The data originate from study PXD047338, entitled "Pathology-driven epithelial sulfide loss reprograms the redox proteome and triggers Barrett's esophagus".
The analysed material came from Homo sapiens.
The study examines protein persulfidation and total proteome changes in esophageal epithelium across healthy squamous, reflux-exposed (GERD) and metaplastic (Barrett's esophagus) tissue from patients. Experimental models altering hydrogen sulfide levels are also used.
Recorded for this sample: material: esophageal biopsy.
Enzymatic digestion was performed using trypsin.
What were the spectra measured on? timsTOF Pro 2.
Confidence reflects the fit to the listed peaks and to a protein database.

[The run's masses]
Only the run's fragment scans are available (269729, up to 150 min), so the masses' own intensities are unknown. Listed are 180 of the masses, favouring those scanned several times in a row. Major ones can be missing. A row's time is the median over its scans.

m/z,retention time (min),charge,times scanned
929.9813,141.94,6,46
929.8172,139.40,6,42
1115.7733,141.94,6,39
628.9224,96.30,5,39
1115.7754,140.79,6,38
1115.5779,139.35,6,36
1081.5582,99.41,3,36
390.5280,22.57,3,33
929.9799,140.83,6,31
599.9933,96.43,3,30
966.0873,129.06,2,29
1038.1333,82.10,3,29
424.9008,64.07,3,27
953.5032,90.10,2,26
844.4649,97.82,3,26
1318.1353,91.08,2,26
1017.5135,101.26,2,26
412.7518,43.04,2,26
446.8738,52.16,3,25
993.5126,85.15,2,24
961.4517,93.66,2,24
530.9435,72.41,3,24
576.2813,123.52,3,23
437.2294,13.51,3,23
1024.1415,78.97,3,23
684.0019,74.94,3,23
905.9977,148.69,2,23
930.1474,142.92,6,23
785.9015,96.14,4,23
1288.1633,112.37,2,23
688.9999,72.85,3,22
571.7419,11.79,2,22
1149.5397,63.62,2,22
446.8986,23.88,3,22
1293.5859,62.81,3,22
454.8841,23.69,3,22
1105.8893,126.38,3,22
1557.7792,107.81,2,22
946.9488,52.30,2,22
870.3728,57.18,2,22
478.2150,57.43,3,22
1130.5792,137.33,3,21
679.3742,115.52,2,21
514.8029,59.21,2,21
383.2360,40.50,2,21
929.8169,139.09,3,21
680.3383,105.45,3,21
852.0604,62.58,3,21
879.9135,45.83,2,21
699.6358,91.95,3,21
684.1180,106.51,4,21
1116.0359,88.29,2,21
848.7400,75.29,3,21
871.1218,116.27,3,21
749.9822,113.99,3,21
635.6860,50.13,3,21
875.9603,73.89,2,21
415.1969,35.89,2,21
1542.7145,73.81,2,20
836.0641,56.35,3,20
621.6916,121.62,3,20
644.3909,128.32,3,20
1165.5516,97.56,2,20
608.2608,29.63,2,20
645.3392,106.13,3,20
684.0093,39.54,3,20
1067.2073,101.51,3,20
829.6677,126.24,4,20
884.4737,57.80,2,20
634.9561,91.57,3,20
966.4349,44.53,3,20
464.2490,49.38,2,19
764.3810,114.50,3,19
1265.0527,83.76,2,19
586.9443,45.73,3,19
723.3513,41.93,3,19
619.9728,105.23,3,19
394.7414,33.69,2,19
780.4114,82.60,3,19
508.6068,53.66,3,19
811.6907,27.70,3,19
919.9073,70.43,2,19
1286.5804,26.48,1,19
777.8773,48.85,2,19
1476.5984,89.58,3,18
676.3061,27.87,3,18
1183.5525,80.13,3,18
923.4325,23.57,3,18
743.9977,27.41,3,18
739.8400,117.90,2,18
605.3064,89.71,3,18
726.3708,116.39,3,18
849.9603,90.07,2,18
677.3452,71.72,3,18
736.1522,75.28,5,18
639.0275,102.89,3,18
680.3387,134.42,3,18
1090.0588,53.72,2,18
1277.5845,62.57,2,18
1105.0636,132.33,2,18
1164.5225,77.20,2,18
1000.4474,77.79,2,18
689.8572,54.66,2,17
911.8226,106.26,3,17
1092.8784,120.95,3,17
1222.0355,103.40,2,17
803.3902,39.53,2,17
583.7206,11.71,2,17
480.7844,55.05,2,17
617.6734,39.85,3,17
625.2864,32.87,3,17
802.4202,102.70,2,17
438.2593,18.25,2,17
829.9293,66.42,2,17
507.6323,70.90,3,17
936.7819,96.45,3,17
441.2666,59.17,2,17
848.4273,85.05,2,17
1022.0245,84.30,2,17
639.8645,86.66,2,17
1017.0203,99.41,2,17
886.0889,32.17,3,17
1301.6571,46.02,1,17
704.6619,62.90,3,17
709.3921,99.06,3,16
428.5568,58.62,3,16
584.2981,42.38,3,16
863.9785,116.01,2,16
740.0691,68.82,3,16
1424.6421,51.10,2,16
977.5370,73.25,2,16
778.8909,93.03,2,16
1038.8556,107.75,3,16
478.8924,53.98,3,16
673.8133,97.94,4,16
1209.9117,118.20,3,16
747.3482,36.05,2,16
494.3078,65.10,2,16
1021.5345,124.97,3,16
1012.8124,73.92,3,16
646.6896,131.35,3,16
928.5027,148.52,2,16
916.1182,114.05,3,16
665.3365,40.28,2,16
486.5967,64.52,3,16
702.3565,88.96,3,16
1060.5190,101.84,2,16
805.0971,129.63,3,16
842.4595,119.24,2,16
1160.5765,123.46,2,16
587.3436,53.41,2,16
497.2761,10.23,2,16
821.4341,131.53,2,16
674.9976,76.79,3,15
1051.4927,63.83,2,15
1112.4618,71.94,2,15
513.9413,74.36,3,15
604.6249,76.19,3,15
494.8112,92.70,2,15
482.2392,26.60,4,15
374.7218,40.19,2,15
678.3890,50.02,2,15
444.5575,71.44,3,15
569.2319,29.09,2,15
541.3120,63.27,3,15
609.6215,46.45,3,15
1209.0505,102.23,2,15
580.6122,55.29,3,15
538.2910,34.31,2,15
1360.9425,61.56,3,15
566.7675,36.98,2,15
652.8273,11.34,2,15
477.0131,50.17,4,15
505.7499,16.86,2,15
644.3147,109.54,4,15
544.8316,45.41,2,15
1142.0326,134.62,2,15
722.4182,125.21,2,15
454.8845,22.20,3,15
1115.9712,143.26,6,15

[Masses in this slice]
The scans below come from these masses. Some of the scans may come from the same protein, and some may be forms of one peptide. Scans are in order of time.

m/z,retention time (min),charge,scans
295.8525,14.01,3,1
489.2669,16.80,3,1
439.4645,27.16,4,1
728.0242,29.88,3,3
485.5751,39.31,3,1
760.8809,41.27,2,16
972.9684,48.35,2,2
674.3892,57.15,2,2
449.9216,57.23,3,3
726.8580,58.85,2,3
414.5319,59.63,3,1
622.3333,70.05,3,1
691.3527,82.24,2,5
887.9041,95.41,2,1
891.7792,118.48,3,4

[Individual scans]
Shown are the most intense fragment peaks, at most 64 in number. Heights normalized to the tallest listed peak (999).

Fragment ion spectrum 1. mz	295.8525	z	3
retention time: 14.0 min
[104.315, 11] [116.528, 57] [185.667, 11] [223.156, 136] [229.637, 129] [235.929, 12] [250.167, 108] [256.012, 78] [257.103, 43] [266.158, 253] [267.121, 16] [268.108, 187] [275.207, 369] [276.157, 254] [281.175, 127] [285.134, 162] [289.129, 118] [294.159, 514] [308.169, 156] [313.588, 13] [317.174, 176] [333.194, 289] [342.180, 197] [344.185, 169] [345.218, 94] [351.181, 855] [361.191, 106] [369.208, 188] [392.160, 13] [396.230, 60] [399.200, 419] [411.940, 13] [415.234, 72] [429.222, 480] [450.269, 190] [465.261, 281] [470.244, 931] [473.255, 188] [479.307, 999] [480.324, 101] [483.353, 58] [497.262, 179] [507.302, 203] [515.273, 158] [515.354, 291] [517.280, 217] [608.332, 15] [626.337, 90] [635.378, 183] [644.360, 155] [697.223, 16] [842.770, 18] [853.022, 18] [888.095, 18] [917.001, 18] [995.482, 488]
Peaks accounted for: {"y2 +KK": 275.21, "y4 +GF": 479.31, "y6 +GV": 635.38, "b3 +IHG": 308.17, "y5-NH3++": 281.18, "a2": 223.16}
Ranked matches:
1. IHGVGFKK (prob. 0.55)
2. something else (prob. 0.45)
Protein: Large ribosomal subunit protein eL31 (RPL31, P62899), if the peptide is right

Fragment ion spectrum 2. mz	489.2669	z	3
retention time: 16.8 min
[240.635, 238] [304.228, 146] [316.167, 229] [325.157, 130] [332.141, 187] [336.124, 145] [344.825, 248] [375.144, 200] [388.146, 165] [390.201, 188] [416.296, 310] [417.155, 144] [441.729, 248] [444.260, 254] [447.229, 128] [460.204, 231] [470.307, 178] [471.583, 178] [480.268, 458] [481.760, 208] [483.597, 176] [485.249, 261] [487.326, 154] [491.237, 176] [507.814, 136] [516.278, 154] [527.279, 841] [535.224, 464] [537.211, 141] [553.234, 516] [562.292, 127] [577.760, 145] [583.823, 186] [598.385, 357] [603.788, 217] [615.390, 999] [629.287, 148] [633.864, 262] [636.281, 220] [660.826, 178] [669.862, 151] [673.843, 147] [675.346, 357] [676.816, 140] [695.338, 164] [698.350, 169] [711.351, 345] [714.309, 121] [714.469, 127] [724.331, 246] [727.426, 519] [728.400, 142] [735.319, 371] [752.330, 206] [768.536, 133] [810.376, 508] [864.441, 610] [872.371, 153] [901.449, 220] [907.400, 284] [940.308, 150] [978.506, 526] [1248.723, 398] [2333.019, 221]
Peaks accounted for: {"y3 +LKR": 416.30, "y5 +QA": 615.39, "b5": 553.23, "b7 +QA": 752.33, "y4-NH3": 470.31, "b5-H2O": 535.22, "b6-H2O++": 332.14, "a7": 724.33}
Ranked matches:
1. QATHDQAVQALKR (prob. 0.90)
Protein: Beta-2-syntrophin (SNTB2, Q13425)

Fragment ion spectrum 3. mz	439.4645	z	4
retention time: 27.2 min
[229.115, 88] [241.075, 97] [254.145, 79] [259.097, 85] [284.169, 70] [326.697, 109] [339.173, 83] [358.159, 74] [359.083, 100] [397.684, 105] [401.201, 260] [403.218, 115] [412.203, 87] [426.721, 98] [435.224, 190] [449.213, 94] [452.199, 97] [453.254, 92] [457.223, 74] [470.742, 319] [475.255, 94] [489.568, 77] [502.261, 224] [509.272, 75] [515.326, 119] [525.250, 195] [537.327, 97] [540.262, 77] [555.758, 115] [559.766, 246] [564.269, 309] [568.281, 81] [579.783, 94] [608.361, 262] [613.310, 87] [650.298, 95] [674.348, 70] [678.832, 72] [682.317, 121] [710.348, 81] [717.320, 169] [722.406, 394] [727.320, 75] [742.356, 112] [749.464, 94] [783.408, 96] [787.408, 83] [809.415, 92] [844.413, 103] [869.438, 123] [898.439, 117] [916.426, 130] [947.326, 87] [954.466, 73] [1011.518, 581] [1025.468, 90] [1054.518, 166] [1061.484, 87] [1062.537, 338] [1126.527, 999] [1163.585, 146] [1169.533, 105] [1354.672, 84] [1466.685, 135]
Peaks accounted for: {"y2 +HK": 284.17, "y4 +RP": 537.33, "y5 +A": 608.36, "y6 +N": 722.41, "y7 +M[+15.9949]": 869.44, "y7++": 435.22, "y8++ +A": 470.74, "y9 +A": 1011.52, "y10 +D": 1126.53, "y11++ +V": 613.31, "y12 +E": 1354.67, "y13++ +E": 742.36, "b4": 401.20, "y10-CH4SO": 1062.54, "y13-NH3": 1466.69, "y13-CH4SO++": 710.35, "b3-H2O": 254.15, "int. VEE": 358.16}
Ranked matches:
1. ATVEEVDAAM[+15.9949]NARPHK (prob. 0.99)
Protein: Heterogeneous nuclear ribonucleoprotein A1 (HNRNPA1, P09651) (or a close relative)

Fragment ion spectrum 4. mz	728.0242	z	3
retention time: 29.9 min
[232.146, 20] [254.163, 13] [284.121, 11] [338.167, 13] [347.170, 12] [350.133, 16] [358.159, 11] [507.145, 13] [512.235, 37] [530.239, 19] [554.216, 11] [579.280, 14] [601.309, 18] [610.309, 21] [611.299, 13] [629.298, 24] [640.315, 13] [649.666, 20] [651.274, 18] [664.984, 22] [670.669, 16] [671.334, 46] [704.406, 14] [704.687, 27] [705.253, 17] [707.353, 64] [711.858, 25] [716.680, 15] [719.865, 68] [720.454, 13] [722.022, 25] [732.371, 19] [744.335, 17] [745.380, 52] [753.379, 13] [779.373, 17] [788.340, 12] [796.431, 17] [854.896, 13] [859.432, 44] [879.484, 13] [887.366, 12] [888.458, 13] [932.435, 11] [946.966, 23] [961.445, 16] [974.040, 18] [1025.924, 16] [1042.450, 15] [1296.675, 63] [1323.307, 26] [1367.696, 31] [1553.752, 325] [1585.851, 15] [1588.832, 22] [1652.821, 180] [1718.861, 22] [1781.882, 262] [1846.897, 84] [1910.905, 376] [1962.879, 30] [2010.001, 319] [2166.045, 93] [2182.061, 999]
Compared with scan 3, the neutral mass is about 427.22 Da heavier. Moved by the same mass: that scan's y7 to 1296.68 (y11 here), y10 to 1553.75 (y14 here), y12 to 1781.88 (y16 here).
Peaks accounted for: {"y3 +DGR": 347.17, "y11": 1296.68, "y12 +A": 1367.70, "y13++ +A": 719.87, "y14 +D": 1553.75, "y15 +V": 1652.82, "y16 +E": 1781.88, "y17 +E": 1910.91, "y18 +V": 2010.00, "b5": 530.24, "b7 +VD": 744.34, "y11-NH3++": 640.32, "y15-CH4SO": 1588.83, "y17-CH4SO": 1846.90, "y17-H2O++": 946.97, "b5-H2O": 512.24, "b6-H2O": 611.30, "b16-H2O": 1718.86, "precursor-H2O+++": 722.02, "precursor": 2182.06, "int. VEE": 358.16}
Ranked matches:
1. ATVEEVDAAM[+15.9949]NARPHKVDGR (prob. 0.80)
2. ATVEEVDAAMNARP[+15.9949]HKVDGR (prob. 0.10)
3. something else (prob. 0.10)
The peaks do not settle the modification site.
Protein: Heterogeneous nuclear ribonucleoprotein A1 (HNRNPA1, P09651) (or a close relative)

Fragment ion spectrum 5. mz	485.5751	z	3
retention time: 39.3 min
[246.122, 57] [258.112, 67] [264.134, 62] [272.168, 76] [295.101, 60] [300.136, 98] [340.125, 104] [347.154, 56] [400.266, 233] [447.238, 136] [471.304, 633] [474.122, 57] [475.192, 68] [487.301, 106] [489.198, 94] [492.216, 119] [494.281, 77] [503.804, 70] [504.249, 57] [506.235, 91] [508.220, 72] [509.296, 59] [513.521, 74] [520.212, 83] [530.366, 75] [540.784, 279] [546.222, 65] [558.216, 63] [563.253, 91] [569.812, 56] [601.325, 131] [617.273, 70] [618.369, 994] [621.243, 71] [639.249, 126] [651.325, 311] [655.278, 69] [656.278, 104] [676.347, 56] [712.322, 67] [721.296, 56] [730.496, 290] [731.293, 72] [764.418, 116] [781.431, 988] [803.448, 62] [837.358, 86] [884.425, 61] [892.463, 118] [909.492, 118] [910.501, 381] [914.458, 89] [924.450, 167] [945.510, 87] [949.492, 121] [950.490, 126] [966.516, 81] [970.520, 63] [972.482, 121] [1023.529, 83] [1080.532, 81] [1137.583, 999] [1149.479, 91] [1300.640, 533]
Peaks accounted for: {"y2 +PR": 272.17, "y3 +K": 400.27, "y4 +A": 471.30, "y5 +F": 618.37, "y6 +Y": 781.43, "y7 +Q": 909.49, "y8 +G": 966.52, "y9 +G": 1023.53, "y10++ +G": 540.78, "y11 +G": 1137.58, "y12 +Y": 1300.64, "b7": 546.22, "b9 +QY": 837.36, "y6-NH3": 764.42, "y7-NH3": 892.46, "y8-NH3": 949.49, "b3-H2O": 300.14, "b8-H2O": 656.28, "y8-NH3 M+1": 950.49}
Ranked matches:
1. GPYGGGGQYFAKPR (prob. 0.99)
Protein: Heterogeneous nuclear ribonucleoprotein A1 (HNRNPA1, P09651)

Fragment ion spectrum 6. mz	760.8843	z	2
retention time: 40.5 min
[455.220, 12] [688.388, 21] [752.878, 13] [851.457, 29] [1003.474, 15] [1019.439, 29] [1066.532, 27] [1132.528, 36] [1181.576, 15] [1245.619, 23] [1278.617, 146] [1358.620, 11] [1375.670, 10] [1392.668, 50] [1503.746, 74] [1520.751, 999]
Peaks accounted for: {"y6": 688.39, "y7 +Y": 851.46, "y9 +SQ": 1066.53, "y10 +D": 1181.58, "y11 +P": 1278.62, "y12 +N": 1392.67, "b4": 455.22, "b9": 1019.44, "b10 +L": 1132.53, "b11 +I": 1245.62, "precursor": 1520.75}
Ranked matches:
1. KNPDSQYGELIEK (prob. 0.99)
Protein: UMP-CMP kinase (CMPK1, P30085)

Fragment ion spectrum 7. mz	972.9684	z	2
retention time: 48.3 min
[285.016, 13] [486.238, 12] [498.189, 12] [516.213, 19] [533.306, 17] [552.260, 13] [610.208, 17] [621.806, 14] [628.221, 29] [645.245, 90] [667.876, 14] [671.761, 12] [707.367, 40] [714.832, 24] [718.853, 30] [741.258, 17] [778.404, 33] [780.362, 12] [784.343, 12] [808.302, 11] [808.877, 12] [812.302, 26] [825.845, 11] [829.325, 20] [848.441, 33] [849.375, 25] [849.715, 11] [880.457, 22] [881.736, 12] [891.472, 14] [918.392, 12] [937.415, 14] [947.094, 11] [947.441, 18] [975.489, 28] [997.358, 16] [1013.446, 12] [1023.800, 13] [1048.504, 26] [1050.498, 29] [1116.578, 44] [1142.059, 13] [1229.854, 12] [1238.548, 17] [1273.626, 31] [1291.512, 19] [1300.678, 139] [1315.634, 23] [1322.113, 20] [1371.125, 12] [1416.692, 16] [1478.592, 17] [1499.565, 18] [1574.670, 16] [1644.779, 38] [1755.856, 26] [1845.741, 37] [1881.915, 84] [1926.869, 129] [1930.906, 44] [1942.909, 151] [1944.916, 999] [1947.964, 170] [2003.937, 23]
Peaks accounted for: {"y5": 533.31, "y7 +SS": 707.37, "y8 +A": 778.40, "y9 +L": 891.47, "y13": 1300.68, "b5": 516.21, "b6 +E": 645.25, "b8 +PS": 829.33, "b12": 1238.55, "b5-H2O": 498.19, "b6-NH3": 628.22, "b8-NH3": 812.30, "precursor": 1944.92}
Ranked matches:
1. AN[+0.9840]NSQEPSPQLASSVASTR (prob. 0.45)
2. ANN[+0.9840]SQEPSPQLASSVASTR (prob. 0.35)
3. ANNSQ[+0.9840]EPSPQLASSVASTR (prob. 0.10)
The peaks do not settle the modification site.
Protein: PDZ and LIM domain protein 5 (PDLIM5, Q96HC4)

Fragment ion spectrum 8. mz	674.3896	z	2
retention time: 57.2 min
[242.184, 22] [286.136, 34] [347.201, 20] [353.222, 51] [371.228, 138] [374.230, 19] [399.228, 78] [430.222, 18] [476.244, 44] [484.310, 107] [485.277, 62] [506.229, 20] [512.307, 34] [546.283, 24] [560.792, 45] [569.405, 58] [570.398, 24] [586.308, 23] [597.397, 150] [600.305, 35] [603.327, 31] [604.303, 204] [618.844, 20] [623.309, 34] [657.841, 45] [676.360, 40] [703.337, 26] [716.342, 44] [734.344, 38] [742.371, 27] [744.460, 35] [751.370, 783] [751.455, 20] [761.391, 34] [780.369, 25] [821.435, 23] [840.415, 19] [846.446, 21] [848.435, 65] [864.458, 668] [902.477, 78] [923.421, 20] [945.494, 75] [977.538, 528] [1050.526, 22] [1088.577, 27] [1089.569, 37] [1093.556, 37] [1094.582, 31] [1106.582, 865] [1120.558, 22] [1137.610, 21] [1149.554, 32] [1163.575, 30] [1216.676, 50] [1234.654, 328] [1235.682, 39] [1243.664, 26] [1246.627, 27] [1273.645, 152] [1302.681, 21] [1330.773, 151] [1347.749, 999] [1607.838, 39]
Peaks accounted for: {"y3 +TAR": 347.20, "y4 +E": 476.24, "y5 +Q": 604.30, "y6 +F": 751.37, "y7 +I": 864.46, "y8 +L": 977.54, "y9 +E": 1106.58, "b2 +LK": 242.18, "b3 +E": 371.23, "b4 +L": 484.31, "b5 +I": 597.40, "b6 +F": 744.46, "y6-NH3": 734.34, "y7-H2O": 846.45, "y9-H2O": 1088.58, "y10-H2O": 1216.68, "b3-H2O": 353.22, "precursor": 1347.75}
Ranked matches:
1. LKELIFQETAR (prob. 0.99)
Protein: Mitogen-activated protein kinase 3 (MAPK3, P27361)

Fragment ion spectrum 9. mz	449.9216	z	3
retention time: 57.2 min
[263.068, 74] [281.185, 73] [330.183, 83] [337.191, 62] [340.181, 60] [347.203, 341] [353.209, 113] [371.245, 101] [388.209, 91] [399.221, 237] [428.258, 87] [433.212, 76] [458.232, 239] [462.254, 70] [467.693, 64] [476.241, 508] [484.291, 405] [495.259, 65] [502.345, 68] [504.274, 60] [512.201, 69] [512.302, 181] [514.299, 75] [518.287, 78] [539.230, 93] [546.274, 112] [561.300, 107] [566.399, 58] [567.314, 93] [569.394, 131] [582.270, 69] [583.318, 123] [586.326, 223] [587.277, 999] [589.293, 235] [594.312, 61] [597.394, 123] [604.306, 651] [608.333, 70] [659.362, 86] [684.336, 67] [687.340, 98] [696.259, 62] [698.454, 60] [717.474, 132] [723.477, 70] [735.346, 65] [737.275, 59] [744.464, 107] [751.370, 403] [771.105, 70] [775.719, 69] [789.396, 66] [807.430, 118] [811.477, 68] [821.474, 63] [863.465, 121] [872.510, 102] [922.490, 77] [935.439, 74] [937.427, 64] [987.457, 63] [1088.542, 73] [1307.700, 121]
Same neutral mass as scan 8, at another charge and at about the same time. Recurring here: that scan's b5, b6, y3, y4, y5 and y6.
Peaks accounted for: {"y3 +TAR": 347.20, "y4 +E": 476.24, "y5 +Q": 604.31, "y6 +F": 751.37, "b5": 597.39, "b6 +F": 744.46, "b7 +Q": 872.51, "y4-H2O": 458.23, "y5-NH3": 587.28, "b7-NH3++": 428.26}
Ranked matches:
1. LKELIFQETAR (prob. 0.90)
Protein: Mitogen-activated protein kinase 3 (MAPK3, P27361)

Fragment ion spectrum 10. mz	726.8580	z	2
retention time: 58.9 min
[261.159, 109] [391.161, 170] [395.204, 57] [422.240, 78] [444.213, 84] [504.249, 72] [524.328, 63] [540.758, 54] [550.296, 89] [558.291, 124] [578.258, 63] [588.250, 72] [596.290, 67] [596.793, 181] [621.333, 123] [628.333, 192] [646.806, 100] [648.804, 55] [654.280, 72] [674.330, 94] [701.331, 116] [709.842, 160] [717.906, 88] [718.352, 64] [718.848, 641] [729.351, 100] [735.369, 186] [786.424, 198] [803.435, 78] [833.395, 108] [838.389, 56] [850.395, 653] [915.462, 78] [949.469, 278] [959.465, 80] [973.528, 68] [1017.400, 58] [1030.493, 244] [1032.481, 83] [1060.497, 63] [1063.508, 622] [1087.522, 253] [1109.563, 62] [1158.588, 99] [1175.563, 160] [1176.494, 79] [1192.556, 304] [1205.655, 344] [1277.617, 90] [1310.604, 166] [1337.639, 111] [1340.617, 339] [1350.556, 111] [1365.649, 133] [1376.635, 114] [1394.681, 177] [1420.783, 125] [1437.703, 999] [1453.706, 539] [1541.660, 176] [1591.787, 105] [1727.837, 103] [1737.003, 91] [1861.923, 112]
Peaks accounted for: {"y3 +QFK": 422.24, "y4 +Q": 550.30, "y5 +A": 621.33, "y6 +N": 735.37, "y7 +D": 850.40, "y8 +V": 949.47, "y9 +N": 1063.51, "y10 +E": 1192.56, "y10++": 596.79, "b2 +LF": 261.16, "b4 +EN": 504.25, "b6 +VD": 718.35, "y7-NH3": 833.40, "int. FEN": 391.16}
Ranked matches:
1. LFENVDNAQQFK (prob. 0.99)
Protein: Heme oxygenase 2 (HMOX2, P30519)

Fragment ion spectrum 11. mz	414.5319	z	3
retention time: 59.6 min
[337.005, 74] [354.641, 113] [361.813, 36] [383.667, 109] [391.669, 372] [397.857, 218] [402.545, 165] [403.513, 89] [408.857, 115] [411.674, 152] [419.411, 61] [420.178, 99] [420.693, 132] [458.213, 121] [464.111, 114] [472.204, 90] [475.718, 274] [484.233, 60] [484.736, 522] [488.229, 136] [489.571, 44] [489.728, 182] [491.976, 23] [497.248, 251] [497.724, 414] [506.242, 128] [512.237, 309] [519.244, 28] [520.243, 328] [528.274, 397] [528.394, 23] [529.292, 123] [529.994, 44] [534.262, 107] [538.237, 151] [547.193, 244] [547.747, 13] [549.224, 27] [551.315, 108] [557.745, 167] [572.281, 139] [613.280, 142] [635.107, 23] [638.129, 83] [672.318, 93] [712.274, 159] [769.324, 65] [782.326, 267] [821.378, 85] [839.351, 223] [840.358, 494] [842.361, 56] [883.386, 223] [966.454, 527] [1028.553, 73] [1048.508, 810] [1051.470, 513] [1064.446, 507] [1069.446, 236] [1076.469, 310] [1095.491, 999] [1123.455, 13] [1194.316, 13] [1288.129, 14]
Peaks accounted for: nothing assigned
Ranked matches: unknown

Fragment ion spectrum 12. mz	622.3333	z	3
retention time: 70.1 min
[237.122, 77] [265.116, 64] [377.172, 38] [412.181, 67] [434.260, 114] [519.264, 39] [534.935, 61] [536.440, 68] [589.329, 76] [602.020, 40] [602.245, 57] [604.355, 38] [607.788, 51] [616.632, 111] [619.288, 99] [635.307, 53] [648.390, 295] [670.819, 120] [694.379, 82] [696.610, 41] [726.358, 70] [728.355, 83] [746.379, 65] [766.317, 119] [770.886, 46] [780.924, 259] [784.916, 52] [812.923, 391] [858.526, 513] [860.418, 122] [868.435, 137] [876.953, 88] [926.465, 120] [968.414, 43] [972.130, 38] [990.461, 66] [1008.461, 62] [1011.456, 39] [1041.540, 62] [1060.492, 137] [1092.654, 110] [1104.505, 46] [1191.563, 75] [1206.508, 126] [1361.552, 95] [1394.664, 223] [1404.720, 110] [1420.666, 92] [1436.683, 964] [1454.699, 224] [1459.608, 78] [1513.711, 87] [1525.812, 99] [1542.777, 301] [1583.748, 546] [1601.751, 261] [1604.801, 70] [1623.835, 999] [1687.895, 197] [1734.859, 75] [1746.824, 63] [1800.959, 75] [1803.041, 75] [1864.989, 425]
Peaks accounted for: {"y4": 434.26, "y6 +TI": 648.39, "y8 +PL": 858.53, "y15": 1623.84, "b7": 746.38, "b8 +N": 860.42, "b10 +M[+15.9949]P": 1104.51, "y16-CH4SO": 1687.90, "y16-NH3": 1734.86}
Ranked matches:
1. LQGGKDFNM[+15.9949]PLTISSLK (prob. 0.90)
Protein: PDZ and LIM domain protein 5 (PDLIM5, Q96HC4)

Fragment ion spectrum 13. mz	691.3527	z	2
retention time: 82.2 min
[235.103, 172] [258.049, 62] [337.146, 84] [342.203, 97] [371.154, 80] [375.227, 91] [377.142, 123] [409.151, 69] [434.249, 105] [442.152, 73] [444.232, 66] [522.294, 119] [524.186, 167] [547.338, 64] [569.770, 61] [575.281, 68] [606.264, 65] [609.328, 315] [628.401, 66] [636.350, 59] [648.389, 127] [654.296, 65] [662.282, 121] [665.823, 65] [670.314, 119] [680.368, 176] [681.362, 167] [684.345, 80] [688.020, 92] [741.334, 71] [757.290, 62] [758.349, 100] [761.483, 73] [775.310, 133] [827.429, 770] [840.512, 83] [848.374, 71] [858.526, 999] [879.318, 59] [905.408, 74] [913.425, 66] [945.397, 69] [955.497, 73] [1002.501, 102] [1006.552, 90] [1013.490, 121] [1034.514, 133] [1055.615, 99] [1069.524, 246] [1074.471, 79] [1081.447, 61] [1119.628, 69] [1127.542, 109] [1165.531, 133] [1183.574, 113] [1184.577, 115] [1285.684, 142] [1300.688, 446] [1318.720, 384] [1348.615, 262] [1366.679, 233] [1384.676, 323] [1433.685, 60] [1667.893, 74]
Peaks accounted for: {"y5": 547.34, "y6 +T": 648.39, "y7 +L": 761.48, "y8 +P": 858.53, "y10 +NM[+15.9949]": 1119.63, "b3 +DFN": 377.14, "b4 +M[+15.9949]": 524.19, "y8-H2O": 840.51, "b6-CH4SO": 670.31}
Ranked matches:
1. DFNM[+15.9949]PLTISSLK (prob. 0.99)
Protein: PDZ and LIM domain protein 5 (PDLIM5, Q96HC4)
Probable second peptide in the scan: SLNNQFASFIDK/2 at m/z 692.35, with y4 522.29, y7 827.43, y9 1069.52, y10 1183.57

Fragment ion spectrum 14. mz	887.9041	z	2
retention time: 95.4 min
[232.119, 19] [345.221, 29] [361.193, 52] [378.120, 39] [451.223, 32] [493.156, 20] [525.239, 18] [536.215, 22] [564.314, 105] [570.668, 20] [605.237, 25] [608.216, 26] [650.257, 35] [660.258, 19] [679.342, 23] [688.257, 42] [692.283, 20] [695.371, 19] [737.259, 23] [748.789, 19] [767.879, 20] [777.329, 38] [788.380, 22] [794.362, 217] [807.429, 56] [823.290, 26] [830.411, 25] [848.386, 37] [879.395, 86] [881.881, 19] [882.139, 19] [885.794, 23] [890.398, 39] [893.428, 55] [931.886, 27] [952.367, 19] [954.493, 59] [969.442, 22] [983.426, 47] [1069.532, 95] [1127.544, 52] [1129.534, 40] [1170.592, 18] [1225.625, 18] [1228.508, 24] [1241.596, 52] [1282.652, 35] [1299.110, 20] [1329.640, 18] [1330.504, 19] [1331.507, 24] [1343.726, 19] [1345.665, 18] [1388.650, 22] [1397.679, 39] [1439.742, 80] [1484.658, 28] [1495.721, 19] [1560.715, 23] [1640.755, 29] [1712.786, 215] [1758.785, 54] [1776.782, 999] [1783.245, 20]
Peaks accounted for: {"y3 +IGR": 345.22, "y7": 807.43, "y8 +F": 954.49, "y9 +D": 1069.53, "y11 +GV": 1225.63, "y12 +G": 1282.65, "y13 +D": 1397.68, "b4": 493.16, "b12": 1331.51, "b7-H2O": 688.26, "precursor-NH3++": 879.40}
Ranked matches:
1. EM[+15.9949]TDGGVDFSFEVIGR (prob. 0.90)
Protein: All-trans-retinol dehydrogenase [NAD(+)] ADH1B (ADH1B, P00325) (or a close relative)

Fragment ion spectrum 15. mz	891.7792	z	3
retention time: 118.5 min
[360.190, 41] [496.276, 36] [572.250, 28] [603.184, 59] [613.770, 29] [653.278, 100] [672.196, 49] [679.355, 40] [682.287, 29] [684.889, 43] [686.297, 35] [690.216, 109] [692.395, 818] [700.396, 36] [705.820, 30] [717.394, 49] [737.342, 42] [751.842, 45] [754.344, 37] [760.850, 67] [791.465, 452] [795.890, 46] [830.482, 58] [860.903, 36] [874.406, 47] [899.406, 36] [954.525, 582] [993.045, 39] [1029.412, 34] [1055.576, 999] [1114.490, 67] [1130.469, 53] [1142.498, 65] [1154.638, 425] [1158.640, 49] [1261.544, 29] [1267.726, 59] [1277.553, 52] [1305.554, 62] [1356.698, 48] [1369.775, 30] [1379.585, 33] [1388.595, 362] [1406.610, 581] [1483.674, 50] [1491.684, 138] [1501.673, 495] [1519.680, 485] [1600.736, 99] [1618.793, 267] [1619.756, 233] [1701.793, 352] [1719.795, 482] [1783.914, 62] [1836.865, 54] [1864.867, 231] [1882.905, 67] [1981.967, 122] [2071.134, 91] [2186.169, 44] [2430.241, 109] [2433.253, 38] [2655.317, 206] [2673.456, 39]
Peaks accounted for: {"y4": 496.28, "y6 +PV": 692.40, "y7 +V": 791.47, "y8 +Y": 954.53, "y9 +T": 1055.58, "y10 +V": 1154.64, "y11 +L": 1267.73, "y12++ +T": 684.89, "y18": 2071.13, "y19 +D": 2186.17, "y21 +DE": 2430.24, "b5": 603.18, "b6 +S": 690.22, "b9 +PNK": 1029.41, "b10 +L": 1142.50, "b11 +Y": 1305.55, "b11++": 653.28, "b12 +T": 1406.61, "b13 +L": 1519.68, "b15 +VT": 1719.80, "b17 +YV": 1981.97, "b12-H2O": 1388.60, "b13-H2O": 1501.67, "b13-NH3++": 751.84, "b14-H2O": 1600.74, "b15-H2O": 1701.79, "b16-H2O": 1864.87, "a10": 1114.49, "a11": 1277.55, "a13": 1491.68, "int. YVP": 360.19, "int. PNKLYT": 717.39}
Ranked matches:
1. NEDEDSPNKLYTLVTYVPVTTFK (prob. 0.99)
Protein: Large ribosomal subunit protein eL31 (RPL31, P62899)

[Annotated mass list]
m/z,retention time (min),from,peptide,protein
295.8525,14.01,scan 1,IHGVGFKK (uncertain),"RPL31, if the peptide is right"
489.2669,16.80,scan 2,QATHDQAVQALKR,SNTB2
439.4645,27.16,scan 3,ATVEEVDAAM[+15.9949]NARPHK,HNRNPA1 (or a close relative)
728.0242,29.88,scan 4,ATVEEVDAAM[+15.9949]NARPHKVDGR (site uncertain),HNRNPA1 (or a close relative)
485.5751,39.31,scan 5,GPYGGGGQYFAKPR,HNRNPA1
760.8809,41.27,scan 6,KNPDSQYGELIEK,CMPK1
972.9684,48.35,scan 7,AN[+0.9840]NSQEPSPQLASSVASTR (site uncertain),PDLIM5
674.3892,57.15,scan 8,LKELIFQETAR,MAPK3
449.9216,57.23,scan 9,LKELIFQETAR,MAPK3
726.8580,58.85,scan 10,LFENVDNAQQFK,HMOX2
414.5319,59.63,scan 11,unlabelled,-
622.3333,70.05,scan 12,LQGGKDFNM[+15.9949]PLTISSLK,PDLIM5
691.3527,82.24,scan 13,DFNM[+15.9949]PLTISSLK,PDLIM5
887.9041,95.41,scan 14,EM[+15.9949]TDGGVDFSFEVIGR,ADH1B (or a close relative)
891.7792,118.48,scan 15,NEDEDSPNKLYTLVTYVPVTTFK,RPL31

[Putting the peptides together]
- Scans 3, 4 and 5: 3 peptides of Heterogeneous nuclear ribonucleoprotein A1 (HNRNPA1, P09651). These scans cover residues 63-82 and 339-352 of its 372 residues. 2 of the peptides could also come from a close relative.
- Scans 7, 12 and 13: 3 peptides of PDZ and LIM domain protein 5 (PDLIM5, Q96HC4). These scans cover residues 18-34 and 306-324 of its 596 residues.